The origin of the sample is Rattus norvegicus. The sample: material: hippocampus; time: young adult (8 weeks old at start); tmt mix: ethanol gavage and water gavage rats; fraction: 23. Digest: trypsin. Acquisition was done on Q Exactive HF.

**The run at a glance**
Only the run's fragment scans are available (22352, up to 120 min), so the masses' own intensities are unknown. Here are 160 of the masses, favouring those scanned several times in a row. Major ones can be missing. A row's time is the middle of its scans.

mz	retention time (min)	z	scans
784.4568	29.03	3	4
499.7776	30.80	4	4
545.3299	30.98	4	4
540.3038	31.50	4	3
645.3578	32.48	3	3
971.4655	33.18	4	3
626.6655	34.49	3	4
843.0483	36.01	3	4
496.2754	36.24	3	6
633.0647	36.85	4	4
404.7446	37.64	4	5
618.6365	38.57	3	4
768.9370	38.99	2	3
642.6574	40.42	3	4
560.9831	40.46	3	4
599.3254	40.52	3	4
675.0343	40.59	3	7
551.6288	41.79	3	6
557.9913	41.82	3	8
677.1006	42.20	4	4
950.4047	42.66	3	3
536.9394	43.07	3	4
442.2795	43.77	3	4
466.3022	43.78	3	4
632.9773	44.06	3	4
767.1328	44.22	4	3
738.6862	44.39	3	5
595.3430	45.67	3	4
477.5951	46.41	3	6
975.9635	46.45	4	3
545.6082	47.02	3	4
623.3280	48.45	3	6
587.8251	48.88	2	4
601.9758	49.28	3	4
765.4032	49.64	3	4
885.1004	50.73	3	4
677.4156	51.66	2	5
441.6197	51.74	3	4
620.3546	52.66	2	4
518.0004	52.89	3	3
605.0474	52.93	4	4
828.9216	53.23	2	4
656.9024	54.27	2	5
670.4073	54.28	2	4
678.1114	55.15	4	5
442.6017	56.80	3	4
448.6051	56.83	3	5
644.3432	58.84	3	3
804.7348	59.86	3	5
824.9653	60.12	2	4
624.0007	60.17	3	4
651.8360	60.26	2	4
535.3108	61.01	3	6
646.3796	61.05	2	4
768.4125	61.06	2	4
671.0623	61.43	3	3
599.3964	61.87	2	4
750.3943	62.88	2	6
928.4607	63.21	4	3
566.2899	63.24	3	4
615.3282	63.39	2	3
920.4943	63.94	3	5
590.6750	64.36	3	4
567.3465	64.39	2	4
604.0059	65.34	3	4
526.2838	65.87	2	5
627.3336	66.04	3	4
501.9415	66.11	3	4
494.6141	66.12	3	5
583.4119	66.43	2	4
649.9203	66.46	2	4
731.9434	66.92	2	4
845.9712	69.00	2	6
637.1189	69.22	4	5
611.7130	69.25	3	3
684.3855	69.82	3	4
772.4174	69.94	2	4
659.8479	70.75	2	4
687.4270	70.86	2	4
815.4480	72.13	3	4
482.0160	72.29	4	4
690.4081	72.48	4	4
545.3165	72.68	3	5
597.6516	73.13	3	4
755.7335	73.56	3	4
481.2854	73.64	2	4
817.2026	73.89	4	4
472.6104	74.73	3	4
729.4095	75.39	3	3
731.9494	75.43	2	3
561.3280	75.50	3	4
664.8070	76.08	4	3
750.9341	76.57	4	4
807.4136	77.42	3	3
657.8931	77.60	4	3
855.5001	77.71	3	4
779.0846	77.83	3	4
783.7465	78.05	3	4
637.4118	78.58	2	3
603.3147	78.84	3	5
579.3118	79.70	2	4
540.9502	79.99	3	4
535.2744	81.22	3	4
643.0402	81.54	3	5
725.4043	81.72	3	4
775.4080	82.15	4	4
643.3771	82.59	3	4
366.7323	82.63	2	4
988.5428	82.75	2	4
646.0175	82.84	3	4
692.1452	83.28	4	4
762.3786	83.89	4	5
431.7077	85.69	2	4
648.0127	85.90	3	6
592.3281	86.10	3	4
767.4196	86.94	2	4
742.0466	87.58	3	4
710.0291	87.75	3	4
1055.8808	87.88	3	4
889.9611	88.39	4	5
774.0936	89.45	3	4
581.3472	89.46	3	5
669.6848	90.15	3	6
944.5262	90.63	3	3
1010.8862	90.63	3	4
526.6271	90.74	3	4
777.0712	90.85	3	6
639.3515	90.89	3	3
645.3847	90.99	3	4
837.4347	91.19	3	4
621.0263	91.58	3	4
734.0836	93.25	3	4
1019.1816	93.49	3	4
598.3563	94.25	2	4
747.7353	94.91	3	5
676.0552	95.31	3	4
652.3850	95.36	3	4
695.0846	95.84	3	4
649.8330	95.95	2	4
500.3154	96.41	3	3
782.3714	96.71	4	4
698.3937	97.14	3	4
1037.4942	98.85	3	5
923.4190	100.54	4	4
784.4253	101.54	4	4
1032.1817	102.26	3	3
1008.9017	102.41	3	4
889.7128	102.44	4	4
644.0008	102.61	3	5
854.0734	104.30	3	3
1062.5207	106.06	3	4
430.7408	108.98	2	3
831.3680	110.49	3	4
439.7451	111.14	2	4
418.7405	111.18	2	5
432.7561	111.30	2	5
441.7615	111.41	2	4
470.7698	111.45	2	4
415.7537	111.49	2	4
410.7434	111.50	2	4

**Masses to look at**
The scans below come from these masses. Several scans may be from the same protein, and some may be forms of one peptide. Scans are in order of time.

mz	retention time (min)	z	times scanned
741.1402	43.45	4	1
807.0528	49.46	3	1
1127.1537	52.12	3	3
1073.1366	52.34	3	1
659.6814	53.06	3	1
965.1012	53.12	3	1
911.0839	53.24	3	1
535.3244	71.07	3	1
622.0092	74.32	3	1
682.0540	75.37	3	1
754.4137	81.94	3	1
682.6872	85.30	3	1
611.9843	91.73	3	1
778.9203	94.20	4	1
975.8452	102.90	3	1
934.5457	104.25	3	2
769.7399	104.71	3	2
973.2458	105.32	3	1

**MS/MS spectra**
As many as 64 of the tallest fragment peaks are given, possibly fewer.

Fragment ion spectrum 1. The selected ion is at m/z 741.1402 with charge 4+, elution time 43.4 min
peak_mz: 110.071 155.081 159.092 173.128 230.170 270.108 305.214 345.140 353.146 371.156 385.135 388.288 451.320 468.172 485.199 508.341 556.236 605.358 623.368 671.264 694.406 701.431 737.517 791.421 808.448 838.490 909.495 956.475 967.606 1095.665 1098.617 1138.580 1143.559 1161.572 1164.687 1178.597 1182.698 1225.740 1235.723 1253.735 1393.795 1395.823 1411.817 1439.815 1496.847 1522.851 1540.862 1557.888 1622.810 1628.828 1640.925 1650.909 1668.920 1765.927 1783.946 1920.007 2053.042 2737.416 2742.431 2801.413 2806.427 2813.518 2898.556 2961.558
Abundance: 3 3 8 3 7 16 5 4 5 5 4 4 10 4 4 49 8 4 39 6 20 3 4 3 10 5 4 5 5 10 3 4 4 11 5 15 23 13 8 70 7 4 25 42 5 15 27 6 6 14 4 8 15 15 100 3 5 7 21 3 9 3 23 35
Candidate sequences:
1. (tmtpro)-K(tmtpro)TEQSAWTQDPGDTNAN(deam)GK(tmtpro) (99%)
Labelled peaks:
- 155.081: int PG
- 159.092: immonium W
- 270.108: int DPG
- 305.214: intact tag
- 345.140: int EQS
- 371.156: int PGDT
- 385.135: int DPGD
- 451.320: y1
- 485.199: int PGDTN
- 508.341: y2
- 556.236: int PGDTNA
- 605.358: y3-18
- 623.368: y3
- 694.406: y4
- 737.517: b1
- 791.421: y5-17
- 808.448: y5
- 909.495: y6
- 967.606: b3
- 1095.665: b4
- 1161.572: y9-17
- 1164.687: b5-18
- 1178.597: y9
- 1182.698: b5
- 1225.740: a6
- 1235.723: b6-18
- 1253.735: b6
- 1411.817: a7
- 1439.815: b7
- 1522.851: b8-18
- 1540.862: b8
- 1640.925: a9
- 1650.909: b9-18
- 1668.920: b9
- 1765.927: b10-18
- 1783.946: b10
- 1920.007: b12-18
- 2053.042: b13

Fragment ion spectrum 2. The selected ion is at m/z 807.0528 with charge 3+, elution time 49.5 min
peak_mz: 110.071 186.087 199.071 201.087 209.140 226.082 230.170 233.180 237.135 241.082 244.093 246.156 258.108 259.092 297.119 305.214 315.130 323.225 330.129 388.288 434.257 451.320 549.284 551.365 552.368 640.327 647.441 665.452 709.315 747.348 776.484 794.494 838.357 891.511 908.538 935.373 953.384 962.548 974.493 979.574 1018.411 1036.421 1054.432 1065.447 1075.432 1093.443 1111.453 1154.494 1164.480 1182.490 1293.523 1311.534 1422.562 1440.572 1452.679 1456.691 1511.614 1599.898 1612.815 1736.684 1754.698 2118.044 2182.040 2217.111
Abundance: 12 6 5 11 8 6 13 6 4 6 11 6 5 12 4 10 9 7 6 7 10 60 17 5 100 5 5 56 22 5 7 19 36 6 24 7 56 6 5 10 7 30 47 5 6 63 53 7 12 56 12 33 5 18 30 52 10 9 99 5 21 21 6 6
Candidate sequences:
1. (tmtpro)-EDC(cam)EDTGAEEANELTK(tmtpro) (99%)
Labelled peaks:
- 186.087: int AN
- 201.087: int AE
- 226.082: int NE-18
- 241.082: int EE-18
- 244.093: int NE
- 258.108: int GAE
- 259.092: int EE
- 297.119: int EAN-18
- 305.214: intact tag
- 315.130: int EAN
- 330.129: int AEE
- 434.257: b1
- 451.320: y1
- 549.284: b2
- 552.368: y2
- 647.441: y3-18
- 665.452: y3
- 709.315: b3
- 776.484: y4-18
- 794.494: y4
- 838.357: b4
- 891.511: y5-17
- 908.538: y5
- 935.373: b5-18
- 953.384: b5
- 962.548: y6-17
- 979.574: y6
- 1036.421: b6-18
- 1054.432: b6
- 1093.443: b7-18
- 1111.453: b7
- 1154.494: a8
- 1164.480: b8-18
- 1182.490: b8
- 1293.523: b9-18
- 1311.534: b9
- 1422.562: b10-18
- 1440.572: b10
- 1511.614: b11
- 1736.684: b13-18
- 1754.698: b13

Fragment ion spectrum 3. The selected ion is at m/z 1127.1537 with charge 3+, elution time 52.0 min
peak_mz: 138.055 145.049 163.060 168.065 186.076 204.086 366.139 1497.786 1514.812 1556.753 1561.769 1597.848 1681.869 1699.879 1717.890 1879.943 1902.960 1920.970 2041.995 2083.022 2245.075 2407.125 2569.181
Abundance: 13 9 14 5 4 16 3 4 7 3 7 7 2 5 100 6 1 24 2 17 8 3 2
Candidate sequences: no peptide assigned

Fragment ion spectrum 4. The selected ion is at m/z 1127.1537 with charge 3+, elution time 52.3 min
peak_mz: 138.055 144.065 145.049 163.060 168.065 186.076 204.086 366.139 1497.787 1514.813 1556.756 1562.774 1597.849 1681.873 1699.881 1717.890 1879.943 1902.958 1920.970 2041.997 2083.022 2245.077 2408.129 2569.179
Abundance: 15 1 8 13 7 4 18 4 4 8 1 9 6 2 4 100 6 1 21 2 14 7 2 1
Candidate sequences: no reliable match

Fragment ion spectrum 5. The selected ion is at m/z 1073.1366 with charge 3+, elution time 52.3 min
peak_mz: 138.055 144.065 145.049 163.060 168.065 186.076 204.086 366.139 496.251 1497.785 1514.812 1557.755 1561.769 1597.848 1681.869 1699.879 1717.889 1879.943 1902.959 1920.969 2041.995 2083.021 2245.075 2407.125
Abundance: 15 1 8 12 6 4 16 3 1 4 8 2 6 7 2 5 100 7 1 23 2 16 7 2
Candidate sequences: no confident match

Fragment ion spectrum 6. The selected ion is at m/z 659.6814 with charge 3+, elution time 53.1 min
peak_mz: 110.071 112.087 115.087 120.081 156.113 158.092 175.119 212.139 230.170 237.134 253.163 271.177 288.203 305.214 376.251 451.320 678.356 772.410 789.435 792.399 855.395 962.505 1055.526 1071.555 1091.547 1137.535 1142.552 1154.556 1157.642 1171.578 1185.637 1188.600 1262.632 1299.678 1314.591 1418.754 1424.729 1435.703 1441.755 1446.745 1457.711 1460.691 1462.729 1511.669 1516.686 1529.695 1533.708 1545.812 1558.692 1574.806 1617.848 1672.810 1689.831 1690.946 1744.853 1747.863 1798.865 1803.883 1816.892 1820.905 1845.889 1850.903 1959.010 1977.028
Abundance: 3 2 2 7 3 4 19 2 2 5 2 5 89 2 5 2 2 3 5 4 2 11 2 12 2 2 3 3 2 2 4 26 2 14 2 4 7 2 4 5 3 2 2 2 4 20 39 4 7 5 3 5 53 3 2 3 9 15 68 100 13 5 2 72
Candidate sequences:
1. (tmtpro)-AC(cam)PRPEGLNFQDLR (99%)
Labelled peaks:
- 112.087: immonium R-17
- 120.081: immonium F
- 158.092: y1-17
- 175.119: y1
- 271.177: y2-17
- 288.203: y2
- 305.214: intact tag
- 376.251: b1
- 678.356: y5
- 772.410: b4-17
- 789.435: b4
- 792.399: y6
- 962.505: y8
- 1055.526: b7-17
- 1091.547: y9
- 1157.642: a8
- 1171.578: y10-17
- 1185.637: b8
- 1188.600: y10
- 1299.678: b9
- 1418.754: a10
- 1424.729: y12-17
- 1441.755: y12
- 1446.745: b10
- 1574.806: b11
- 1672.810: b12-17
- 1689.831: b12
- 1977.028: prec

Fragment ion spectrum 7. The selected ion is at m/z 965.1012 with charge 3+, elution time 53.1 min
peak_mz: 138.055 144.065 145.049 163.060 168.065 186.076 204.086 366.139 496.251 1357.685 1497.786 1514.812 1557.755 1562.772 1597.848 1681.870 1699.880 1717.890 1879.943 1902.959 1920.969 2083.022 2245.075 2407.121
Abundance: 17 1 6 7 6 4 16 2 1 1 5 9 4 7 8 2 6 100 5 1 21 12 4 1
Candidate sequences: none found

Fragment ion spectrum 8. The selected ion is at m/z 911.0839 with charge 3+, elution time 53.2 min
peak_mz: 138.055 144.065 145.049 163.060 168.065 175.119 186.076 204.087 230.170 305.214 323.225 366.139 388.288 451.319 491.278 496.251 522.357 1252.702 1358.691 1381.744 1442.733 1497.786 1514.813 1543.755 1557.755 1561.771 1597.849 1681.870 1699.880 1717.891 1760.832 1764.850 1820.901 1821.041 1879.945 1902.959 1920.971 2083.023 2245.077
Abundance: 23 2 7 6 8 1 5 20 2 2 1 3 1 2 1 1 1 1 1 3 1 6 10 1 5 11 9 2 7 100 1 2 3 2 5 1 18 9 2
Candidate sequences:
1. (tmtpro)-GELN(HexNAc2Hex5)STLFSSR (90%)
Labelled peaks:
- 138.055: HexNAc fragment
- 144.065: HexNAc fragment
- 168.065: HexNAc-2H2O
- 175.119: y1
- 186.076: HexNAc-H2O
- 204.087: HexNAc
- 305.214: intact tag
- 366.139: HexHexNAc
- 491.278: b2
- 496.251: y4
- 1514.813: Y0
- 1717.891: Y1
- 1920.971: Y2
- 2083.023: Y3
- 2245.077: Y4

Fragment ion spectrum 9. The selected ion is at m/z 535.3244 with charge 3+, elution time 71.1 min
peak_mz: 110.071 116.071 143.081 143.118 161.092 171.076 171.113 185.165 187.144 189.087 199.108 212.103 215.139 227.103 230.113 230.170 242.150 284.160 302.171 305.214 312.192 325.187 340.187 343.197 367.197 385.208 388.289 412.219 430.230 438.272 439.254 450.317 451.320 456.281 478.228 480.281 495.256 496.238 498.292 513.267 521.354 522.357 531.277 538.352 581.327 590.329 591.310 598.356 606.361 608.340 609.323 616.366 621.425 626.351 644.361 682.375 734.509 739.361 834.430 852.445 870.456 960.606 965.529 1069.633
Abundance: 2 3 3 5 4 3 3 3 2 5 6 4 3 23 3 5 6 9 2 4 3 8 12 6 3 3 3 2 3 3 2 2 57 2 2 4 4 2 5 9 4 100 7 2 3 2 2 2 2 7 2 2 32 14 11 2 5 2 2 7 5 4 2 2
Candidate sequences:
1. STLQTLPEIVAK(tmtpro) (99%)
Labelled peaks:
- 143.118: int VA-28
- 161.092: a2
- 171.076: b2-18
- 171.113: int VA
- 187.144: int TL-28
- 189.087: b2
- 199.108: int PE-28
- 212.103: int QT-18
- 215.139: int TL
- 227.103: int PE
- 230.113: int QT
- 242.150: int LQ
- 284.160: b3-18
- 302.171: b3
- 305.214: intact tag
- 312.192: int TLP
- 325.187: int TLQ-18
- 340.187: int LPE
- 343.197: int TLQ
- 412.219: b4-18
- 430.230: b4
- 439.254: int PEIV
- 451.320: y1
- 456.281: int LQTL
- 513.267: b5-18
- 522.357: y2
- 531.277: b5
- 616.366: a6
- 621.425: y3
- 626.351: b6-18
- 644.361: b6
- 734.509: y4
- 852.445: b8-18
- 870.456: b8
- 960.606: y6
- 965.529: b9-18

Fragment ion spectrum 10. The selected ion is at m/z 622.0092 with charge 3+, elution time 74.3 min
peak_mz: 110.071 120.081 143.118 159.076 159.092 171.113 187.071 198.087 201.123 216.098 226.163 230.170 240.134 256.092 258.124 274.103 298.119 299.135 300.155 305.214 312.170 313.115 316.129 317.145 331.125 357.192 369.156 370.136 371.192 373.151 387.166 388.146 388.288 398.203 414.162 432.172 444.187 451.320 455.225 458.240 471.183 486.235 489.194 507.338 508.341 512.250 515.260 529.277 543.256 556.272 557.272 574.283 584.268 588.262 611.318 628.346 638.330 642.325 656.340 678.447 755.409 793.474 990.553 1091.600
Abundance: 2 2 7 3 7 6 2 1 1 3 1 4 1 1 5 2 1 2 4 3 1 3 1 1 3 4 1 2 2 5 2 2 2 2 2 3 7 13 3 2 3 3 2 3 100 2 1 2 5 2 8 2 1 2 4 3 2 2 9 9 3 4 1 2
Candidate sequences:
1. LGEWAVVTGGTDGIGK(tmtpro) (99%)
Labelled peaks:
- 143.118: a2
- 159.076: int TG
- 159.092: immonium W
- 171.113: b2
- 187.071: int GE
- 198.087: int TGG-18
- 201.123: int VT
- 216.098: int TGG
- 226.163: y1(2+)
- 256.092: int GTD-18
- 258.124: int WA
- 274.103: int GTD
- 298.119: int EW-18
- 300.155: b3
- 305.214: intact tag
- 316.129: int EW
- 317.145: int TGGT
- 331.125: int GGTD
- 357.192: int WAV
- 369.156: int EWA-18
- 373.151: int GEW
- 387.166: int EWA
- 444.187: int GEWA
- 451.320: y1
- 458.240: a4
- 486.235: b4
- 508.341: y2
- 529.277: a5
- 557.272: b5
- 628.346: a6
- 638.330: b6-18
- 656.340: b6
- 678.447: y4
- 755.409: b7
- 793.474: y5
- 990.553: y8-18
- 1091.600: y9-18

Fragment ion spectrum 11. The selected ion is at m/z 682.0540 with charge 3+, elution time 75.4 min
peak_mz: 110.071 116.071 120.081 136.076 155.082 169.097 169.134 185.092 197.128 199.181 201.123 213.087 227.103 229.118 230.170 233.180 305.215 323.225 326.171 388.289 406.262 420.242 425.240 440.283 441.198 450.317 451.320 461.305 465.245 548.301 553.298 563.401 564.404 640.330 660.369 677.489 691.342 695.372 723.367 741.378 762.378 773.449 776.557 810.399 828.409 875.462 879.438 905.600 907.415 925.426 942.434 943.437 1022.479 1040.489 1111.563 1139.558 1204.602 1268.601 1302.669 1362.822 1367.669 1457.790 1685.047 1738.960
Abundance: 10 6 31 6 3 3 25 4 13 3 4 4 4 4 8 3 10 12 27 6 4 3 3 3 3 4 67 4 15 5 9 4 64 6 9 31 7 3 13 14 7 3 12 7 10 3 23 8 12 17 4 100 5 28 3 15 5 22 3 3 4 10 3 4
Candidate sequences:
1. (tmtpro)-TM(ox)STSDPVEVLIK(tmtpro) (99%)
Labelled peaks:
- 169.134: int PV-28
- 185.092: int DP-28
- 197.128: int PV
- 201.123: int VE-28
- 213.087: int DP
- 229.118: int VE
- 305.215: intact tag
- 326.171: int PVE
- 406.262: b1
- 425.240: int PVEV
- 441.198: int DPVE
- 451.320: y1
- 553.298: b2
- 564.404: y2
- 640.330: b3
- 677.489: y3
- 723.367: b4-18
- 741.378: b4
- 776.557: y4
- 810.399: b5-18
- 828.409: b5
- 879.438: b6-64
- 905.600: y5
- 925.426: b6-18
- 943.437: b6
- 1022.479: b7-18
- 1040.489: b7
- 1111.563: a8
- 1139.558: b8
- 1204.602: b9-64
- 1268.601: b9
- 1367.669: b10

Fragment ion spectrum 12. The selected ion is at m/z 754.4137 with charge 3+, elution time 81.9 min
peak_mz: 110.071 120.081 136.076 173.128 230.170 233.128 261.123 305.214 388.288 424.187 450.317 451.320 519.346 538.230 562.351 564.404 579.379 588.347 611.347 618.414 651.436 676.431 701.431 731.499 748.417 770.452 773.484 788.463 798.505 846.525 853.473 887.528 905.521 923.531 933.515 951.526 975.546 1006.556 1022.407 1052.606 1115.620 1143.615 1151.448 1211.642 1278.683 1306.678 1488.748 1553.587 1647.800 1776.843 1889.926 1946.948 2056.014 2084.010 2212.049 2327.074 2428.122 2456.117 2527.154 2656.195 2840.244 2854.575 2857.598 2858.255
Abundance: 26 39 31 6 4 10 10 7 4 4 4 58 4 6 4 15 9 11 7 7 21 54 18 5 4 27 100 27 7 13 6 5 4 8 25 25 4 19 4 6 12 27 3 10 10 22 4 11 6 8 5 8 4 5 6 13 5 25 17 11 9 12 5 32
Candidate sequences:
1. (tmtpro)-PWLSYPYYNPPQK(tmtpro) (99%)
Labelled peaks:
- 136.076: immonium Y
- 233.128: int YP-28
- 261.123: int YP
- 305.214: intact tag
- 424.187: int YPY
- 451.320: y1
- 538.230: int PYYN
- 562.351: y2-17
- 579.379: y2
- 588.347: b2
- 676.431: y3
- 701.431: b3
- 748.417: prec-18(3+)
- 770.452: b4-18
- 773.484: y4
- 788.463: b4
- 887.528: y5
- 923.531: a5
- 933.515: b5-18
- 951.526: b5
- 1211.642: b7
- 1488.748: b9

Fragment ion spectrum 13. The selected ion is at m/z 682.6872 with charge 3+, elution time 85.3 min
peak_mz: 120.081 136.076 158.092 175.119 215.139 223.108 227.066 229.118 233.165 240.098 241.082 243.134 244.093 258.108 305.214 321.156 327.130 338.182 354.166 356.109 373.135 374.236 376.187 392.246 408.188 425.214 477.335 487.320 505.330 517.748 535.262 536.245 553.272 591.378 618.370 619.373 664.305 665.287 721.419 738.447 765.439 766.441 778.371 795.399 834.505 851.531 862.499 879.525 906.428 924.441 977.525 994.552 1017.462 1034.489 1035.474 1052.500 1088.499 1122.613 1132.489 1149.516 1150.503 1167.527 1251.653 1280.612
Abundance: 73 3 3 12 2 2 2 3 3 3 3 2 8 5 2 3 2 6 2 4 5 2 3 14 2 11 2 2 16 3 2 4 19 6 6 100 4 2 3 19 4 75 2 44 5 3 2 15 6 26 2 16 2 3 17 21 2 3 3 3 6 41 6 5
Candidate sequences:
1. (tmtpro)-SLNFLDQELEQSYR (99%)
Labelled peaks:
- 120.081: immonium F
- 136.076: immonium Y
- 158.092: y1-17
- 175.119: y1
- 215.139: int EL-28
- 229.118: int LD
- 240.098: int QE-18
- 243.134: int EL
- 244.093: int DQ
- 258.108: int QE
- 305.214: intact tag
- 321.156: y2-17
- 338.182: y2
- 373.135: int DQE
- 376.187: int FLD
- 392.246: b1
- 408.188: y3-17
- 425.214: y3
- 477.335: a2
- 487.320: b2-18
- 505.330: b2
- 517.748: y8-18(2+)
- 535.262: y4-18
- 536.245: y4-17
- 553.272: y4
- 591.378: a3
- 619.373: b3
- 664.305: y5-18
- 665.287: y5-17
- 738.447: a4
- 766.441: b4
- 778.371: y6-17
- 795.399: y6
- 851.531: a5
- 862.499: b5-17
- 879.525: b5
- 906.428: y7-18
- 924.441: y7
- 977.525: b6-17
- 994.552: b6
- 1034.489: y8-18
- 1035.474: y8-17
- 1052.500: y8
- 1122.613: b7
- 1149.516: y9-18
- 1150.503: y9-17
- 1167.527: y9
- 1251.653: b8
- 1280.612: y10

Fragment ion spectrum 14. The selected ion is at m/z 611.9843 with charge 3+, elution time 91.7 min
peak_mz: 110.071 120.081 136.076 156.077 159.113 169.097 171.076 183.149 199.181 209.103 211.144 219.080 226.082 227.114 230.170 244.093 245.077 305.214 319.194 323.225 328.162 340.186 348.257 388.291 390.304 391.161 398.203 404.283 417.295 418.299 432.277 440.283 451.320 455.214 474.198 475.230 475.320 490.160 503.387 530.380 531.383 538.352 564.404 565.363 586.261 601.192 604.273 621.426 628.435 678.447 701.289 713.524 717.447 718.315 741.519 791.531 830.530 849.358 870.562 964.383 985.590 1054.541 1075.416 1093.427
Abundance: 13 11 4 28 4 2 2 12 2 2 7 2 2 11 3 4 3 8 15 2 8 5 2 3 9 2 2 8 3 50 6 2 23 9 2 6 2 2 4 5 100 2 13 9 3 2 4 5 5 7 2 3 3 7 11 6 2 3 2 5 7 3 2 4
Candidate sequences:
1. (tmtpro)-IIPLEDMNEFTAH (99%)
Labelled peaks:
- 110.071: immonium H
- 120.081: immonium F
- 156.077: y1
- 183.149: int IP-28
- 209.103: y2-18
- 211.144: int IP
- 226.082: int NE-18
- 227.114: y2
- 244.093: int NE
- 245.077: int ED
- 305.214: intact tag
- 328.162: y3
- 340.186: int PLE
- 390.304: a1
- 391.161: int NEF
- 418.299: b1
- 455.214: int PLED
- 475.230: y4
- 490.160: int EDMN
- 503.387: a2
- 531.383: b2
- 586.261: y5-18
- 604.273: y5
- 628.435: b3
- 701.289: y6-17
- 713.524: a4
- 718.315: y6
- 741.519: b4
- 849.358: y7
- 870.562: b5
- 964.383: y8
- 985.590: b6
- 1075.416: y9-18
- 1093.427: y9

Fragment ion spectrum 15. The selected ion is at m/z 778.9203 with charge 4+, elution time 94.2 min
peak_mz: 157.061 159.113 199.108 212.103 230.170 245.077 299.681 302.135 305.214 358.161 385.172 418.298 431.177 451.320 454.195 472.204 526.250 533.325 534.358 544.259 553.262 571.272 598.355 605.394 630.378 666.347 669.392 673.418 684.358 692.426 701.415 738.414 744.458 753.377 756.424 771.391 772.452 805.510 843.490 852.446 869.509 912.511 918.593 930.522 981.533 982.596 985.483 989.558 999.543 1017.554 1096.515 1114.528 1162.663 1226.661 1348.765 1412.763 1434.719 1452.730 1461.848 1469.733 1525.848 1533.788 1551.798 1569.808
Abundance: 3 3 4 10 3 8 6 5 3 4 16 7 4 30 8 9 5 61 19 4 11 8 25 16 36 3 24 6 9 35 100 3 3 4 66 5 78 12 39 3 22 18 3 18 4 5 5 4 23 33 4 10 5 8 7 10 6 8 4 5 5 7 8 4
Candidate sequences:
1. (tmtpro)-LDPAAASSPTGESVISVDELISAM(ox)K(tmtpro) (99%)
Labelled peaks:
- 199.108: int PT
- 245.077: int DE
- 299.681: y2(2+)
- 302.135: int SVD
- 305.214: intact tag
- 358.161: int DEL
- 385.172: int PTGE
- 418.298: b1
- 431.177: int SVDE
- 451.320: y1
- 472.204: int PTGES
- 533.325: b2
- 534.358: y2-64
- 571.272: int PTGESV
- 598.355: y2
- 605.394: y3-64
- 630.378: b3
- 669.392: y3
- 673.418: a4
- 692.426: y4-64
- 701.415: b4
- 738.414: y4-18
- 744.458: a5
- 756.424: y4
- 772.452: b5
- 805.510: y5-64
- 843.490: b6
- 869.509: y5
- 912.511: b7-18
- 918.593: y6-64
- 930.522: b7
- 982.596: y6
- 989.558: a8
- 999.543: b8-18
- 1017.554: b8
- 1162.663: y8-64
- 1226.661: y8
- 1348.765: y10-64
- 1412.763: y10
- 1461.848: y11-64
- 1525.848: y11
- 1569.808: b14-18

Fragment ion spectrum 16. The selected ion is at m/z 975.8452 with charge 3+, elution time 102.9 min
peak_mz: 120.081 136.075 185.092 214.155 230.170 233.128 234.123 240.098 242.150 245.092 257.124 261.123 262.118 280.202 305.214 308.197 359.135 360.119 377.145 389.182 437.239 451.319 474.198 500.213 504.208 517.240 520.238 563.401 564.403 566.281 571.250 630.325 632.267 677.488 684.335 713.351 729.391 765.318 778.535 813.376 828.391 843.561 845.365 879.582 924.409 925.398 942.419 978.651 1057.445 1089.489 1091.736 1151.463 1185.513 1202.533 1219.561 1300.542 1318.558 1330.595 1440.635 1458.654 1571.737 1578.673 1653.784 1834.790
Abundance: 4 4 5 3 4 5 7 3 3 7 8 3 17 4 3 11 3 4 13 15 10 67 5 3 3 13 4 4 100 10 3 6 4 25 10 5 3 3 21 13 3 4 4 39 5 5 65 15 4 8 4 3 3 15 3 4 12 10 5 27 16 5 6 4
Candidate sequences:
1. NFDPPIEEFNDPYQQLVTTLIK(tmtpro) (99%)
Labelled peaks:
- 120.081: immonium F
- 136.075: immonium Y
- 214.155: int QL-28
- 233.128: int PY-28
- 234.123: a2
- 242.150: int QL
- 245.092: b2-17
- 257.124: int QQ
- 261.123: int PY
- 262.118: b2
- 305.214: intact tag
- 308.197: int PPI
- 359.135: b3-18
- 360.119: b3-17
- 377.145: b3
- 389.182: int PYQ
- 437.239: int PPIE
- 451.319: y1
- 474.198: b4
- 504.208: int DPYQ
- 517.240: int PYQQ
- 564.403: y2
- 566.281: int PPIEE
- 571.250: b5
- 630.325: int PYQQL
- 677.488: y3
- 684.335: b6
- 713.351: int PPIEEF
- 729.391: int PYQQLV
- 778.535: y4
- 813.376: b7
- 879.582: y5
- 924.409: b8-18
- 925.398: b8-17
- 942.419: b8
- 978.651: y6
- 1089.489: b9
- 1091.736: y7
- 1185.513: b10-18
- 1300.542: b11-18
- 1318.558: b11
- 1578.673: b13
- 1834.790: b15

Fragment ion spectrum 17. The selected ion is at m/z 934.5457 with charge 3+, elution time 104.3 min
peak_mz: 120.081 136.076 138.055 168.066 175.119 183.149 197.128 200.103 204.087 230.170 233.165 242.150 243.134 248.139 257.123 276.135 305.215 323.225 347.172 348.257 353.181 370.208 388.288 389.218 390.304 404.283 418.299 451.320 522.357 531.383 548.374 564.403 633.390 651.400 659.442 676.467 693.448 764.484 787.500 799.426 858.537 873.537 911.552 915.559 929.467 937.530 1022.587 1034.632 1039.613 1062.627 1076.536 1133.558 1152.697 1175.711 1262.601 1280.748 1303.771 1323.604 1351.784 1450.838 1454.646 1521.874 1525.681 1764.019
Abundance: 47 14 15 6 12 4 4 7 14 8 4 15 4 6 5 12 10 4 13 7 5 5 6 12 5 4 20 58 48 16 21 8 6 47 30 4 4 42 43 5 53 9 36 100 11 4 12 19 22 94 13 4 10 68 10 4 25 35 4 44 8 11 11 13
Candidate sequences:
1. (tmtpro)-ILQQAGFIQFAQLQFLEAK(tmtpro) (99%)
Labelled peaks:
- 120.081: immonium F
- 200.103: int QA
- 242.150: int LQ
- 243.134: int LE
- 248.139: int QF-28
- 257.123: int QQ
- 276.135: int QF
- 305.215: intact tag
- 347.172: int QFA
- 370.208: int LQQ
- 389.218: int FIQ
- 390.304: a1
- 418.299: b1
- 451.320: y1
- 522.357: y2
- 531.383: b2
- 633.390: y3-18
- 651.400: y3
- 659.442: b3
- 764.484: y4
- 787.500: b4
- 858.537: b5
- 911.552: y5
- 915.559: b6
- 1022.587: y6-17
- 1034.632: a7
- 1039.613: y6
- 1062.627: b7
- 1152.697: y7
- 1175.711: b8
- 1280.748: y8
- 1303.771: b9
- 1351.784: y9
- 1450.838: b10
- 1521.874: b11

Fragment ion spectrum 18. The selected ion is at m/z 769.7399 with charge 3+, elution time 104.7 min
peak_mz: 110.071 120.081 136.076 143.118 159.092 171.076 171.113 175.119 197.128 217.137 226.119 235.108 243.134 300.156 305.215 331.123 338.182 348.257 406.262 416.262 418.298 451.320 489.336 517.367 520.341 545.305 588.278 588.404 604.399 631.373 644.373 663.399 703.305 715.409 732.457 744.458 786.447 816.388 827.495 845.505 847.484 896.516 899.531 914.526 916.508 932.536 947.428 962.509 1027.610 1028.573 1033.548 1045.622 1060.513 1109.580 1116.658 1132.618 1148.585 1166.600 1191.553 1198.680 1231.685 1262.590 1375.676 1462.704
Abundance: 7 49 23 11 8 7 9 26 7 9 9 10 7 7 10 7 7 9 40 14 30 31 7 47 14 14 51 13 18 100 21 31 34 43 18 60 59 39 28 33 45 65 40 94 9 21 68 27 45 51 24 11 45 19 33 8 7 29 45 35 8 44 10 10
Candidate sequences:
1. (tmtpro)-TPQLTSLAMLMLDSYYR (99%)
Labelled peaks:
- 136.076: immonium Y
- 175.119: y1
- 226.119: int PQ
- 305.215: intact tag
- 338.182: y2
- 406.262: b1
- 588.278: y4
- 631.373: b3
- 703.305: y5
- 744.458: b4
- 816.388: y6
- 827.495: b5-18
- 845.505: b5
- 914.526: b6-18
- 932.536: b6
- 947.428: y7
- 1027.610: b7-18
- 1045.622: b7
- 1060.513: y8
- 1116.658: b8
- 1191.553: y9
- 1262.590: y10
- 1375.676: y11
- 1462.704: y12

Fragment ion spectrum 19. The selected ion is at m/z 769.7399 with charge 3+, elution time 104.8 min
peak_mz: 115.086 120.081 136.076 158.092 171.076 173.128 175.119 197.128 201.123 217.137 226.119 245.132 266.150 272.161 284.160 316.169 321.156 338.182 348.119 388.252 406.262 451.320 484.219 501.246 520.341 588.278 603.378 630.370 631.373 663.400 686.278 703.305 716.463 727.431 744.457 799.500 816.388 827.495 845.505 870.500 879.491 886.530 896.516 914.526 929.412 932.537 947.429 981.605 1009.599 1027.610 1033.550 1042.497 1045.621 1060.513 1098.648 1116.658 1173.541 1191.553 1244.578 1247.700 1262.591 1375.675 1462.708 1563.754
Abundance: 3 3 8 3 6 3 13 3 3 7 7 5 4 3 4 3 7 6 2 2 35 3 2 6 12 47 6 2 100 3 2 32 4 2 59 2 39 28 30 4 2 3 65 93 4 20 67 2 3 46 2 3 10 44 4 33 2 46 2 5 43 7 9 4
The same precursor as scan 18 and at about the same time. The peaks in common include scan 18's y5, y6, y7, y8, y9, y10, y11 and y12.
Candidate sequences:
1. (tmtpro)-TPQLTSLAMLMLDSYYR (99%)
Labelled peaks:
- 136.076: immonium Y
- 158.092: y1-17
- 173.128: int SL-28
- 175.119: y1
- 201.123: int SL
- 217.137: int ML-28
- 226.119: int PQ
- 245.132: int ML
- 272.161: int SLA
- 316.169: int LAM
- 321.156: y2-17
- 338.182: y2
- 406.262: b1
- 484.219: y3-17
- 501.246: y3
- 588.278: y4
- 603.378: a3
- 631.373: b3
- 686.278: y5-17
- 703.305: y5
- 716.463: a4
- 727.431: b4-17
- 744.457: b4
- 816.388: y6
- 827.495: b5-18
- 845.505: b5
- 914.526: b6-18
- 929.412: y7-18
- 932.537: b6
- 947.429: y7
- 1027.610: b7-18
- 1042.497: y8-18
- 1045.621: b7
- 1060.513: y8
- 1098.648: b8-18
- 1116.658: b8
- 1173.541: y9-18
- 1191.553: y9
- 1244.578: y10-18
- 1247.700: b9
- 1262.591: y10
- 1375.675: y11
- 1462.708: y12
- 1563.754: y13

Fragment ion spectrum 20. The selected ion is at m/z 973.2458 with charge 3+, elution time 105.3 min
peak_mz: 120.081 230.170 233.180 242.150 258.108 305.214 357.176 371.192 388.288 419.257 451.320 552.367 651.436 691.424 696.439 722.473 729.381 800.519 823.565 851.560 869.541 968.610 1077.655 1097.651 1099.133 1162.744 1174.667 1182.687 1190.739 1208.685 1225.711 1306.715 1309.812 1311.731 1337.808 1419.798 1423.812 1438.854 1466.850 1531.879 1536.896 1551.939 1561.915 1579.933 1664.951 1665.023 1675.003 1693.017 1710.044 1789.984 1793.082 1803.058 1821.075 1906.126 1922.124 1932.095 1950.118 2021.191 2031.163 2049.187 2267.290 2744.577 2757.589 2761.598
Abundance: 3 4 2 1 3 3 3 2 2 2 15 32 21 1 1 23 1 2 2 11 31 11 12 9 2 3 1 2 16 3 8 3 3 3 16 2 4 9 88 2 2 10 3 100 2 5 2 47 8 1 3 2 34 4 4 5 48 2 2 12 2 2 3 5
Candidate sequences:
1. (tmtpro)-NK(tmtpro)PEIFELIQEVFAVTK(tmtpro) (99%)
Labelled peaks:
- 120.081: immonium F
- 242.150: int IQ
- 258.108: int QE
- 305.214: intact tag
- 357.176: int QEV
- 371.192: int IQE
- 419.257: b1
- 451.320: y1
- 552.367: y2
- 651.436: y3
- 722.473: y4
- 729.381: int PEIFEL
- 823.565: a2
- 851.560: b2
- 869.541: y5
- 968.610: y6
- 1077.655: b4
- 1097.651: y7
- 1162.744: a5
- 1190.739: b5
- 1208.685: y8-17
- 1225.711: y8
- 1309.812: a6
- 1337.808: b6
- 1438.854: a7
- 1466.850: b7
- 1551.939: a8
- 1561.915: b8-18
- 1579.933: b8
- 1665.023: a9
- 1675.003: b9-18
- 1693.017: b9
- 1793.082: a10
- 1803.058: b10-18
- 1821.075: b10
- 1922.124: a11
- 1932.095: b11-18
- 1950.118: b11
- 2021.191: a12
- 2031.163: b12-18
- 2049.187: b12
- 2267.290: b14

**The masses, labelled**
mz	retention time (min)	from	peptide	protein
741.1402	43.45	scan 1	(tmtpro)-K(tmtpro)TEQSAWTQDPGDTNAN(deam)GK(tmtpro)	Mtdh
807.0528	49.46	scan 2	(tmtpro)-EDC(cam)EDTGAEEANELTK(tmtpro)	Adcy9
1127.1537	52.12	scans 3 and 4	not assigned	-
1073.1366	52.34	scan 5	not assigned	-
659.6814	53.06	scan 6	(tmtpro)-AC(cam)PRPEGLNFQDLR	Rpa2
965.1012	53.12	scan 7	not assigned	-
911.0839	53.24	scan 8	(tmtpro)-GELN(HexNAc2Hex5)STLFSSR	Pcyox1
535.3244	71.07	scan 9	STLQTLPEIVAK(tmtpro)	Letm1
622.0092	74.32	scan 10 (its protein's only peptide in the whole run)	LGEWAVVTGGTDGIGK(tmtpro)	Hsd17b12 (rests on one peptide)
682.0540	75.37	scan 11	(tmtpro)-TM(ox)STSDPVEVLIK(tmtpro)	Mtdh
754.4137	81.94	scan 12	(tmtpro)-PWLSYPYYNPPQK(tmtpro)	Pcyox1
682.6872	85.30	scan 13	(tmtpro)-SLNFLDQELEQSYR	Adcy9
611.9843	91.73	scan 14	(tmtpro)-IIPLEDMNEFTAH	Rpa2
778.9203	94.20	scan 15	(tmtpro)-LDPAAASSPTGESVISVDELISAM(ox)K(tmtpro)	Letm1
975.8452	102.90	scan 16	NFDPPIEEFNDPYQQLVTTLIK(tmtpro)	Pcyox1
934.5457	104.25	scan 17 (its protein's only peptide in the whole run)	(tmtpro)-ILQQAGFIQFAQLQFLEAK(tmtpro)	Tgfbrap1 (rests on one peptide)
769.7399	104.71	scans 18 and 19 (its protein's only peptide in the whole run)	(tmtpro)-TPQLTSLAMLMLDSYYR	Mtmr1 (rests on one peptide)
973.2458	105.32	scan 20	(tmtpro)-NK(tmtpro)PEIFELIQEVFAVTK(tmtpro)	Unc13a

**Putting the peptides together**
- Scans 1 and 11: 2 peptides of Protein LYRIC (Mtdh, Q9Z1W6). These scans cover residues 315-333 and 491-503 of its 581 residues.
- Scans 2 and 13: 2 peptides of Adenylate cyclase type 9 (Adcy9, M0R5U4). These scans cover residues 770-783 and 1351-1366 of its 1373 residues.
- Scans 6 and 14: 2 peptides of Replication protein A 32 kDa subunit (Rpa2, Q63528). These scans cover residues 146-158 and 218-231 of its 270 residues.
- Scans 8, 12 and 16: 3 peptides of Prenylcysteine oxidase 1 (Pcyox1, Q99ML5). These scans cover residues 327-359 and 431-443 of its 504 residues.
- Scans 9 and 15: 2 peptides of Mitochondrial proton/calcium exchanger protein (Letm1, Q5XIN6). These scans cover residues 434-445 and 634-658 of its 739 residues.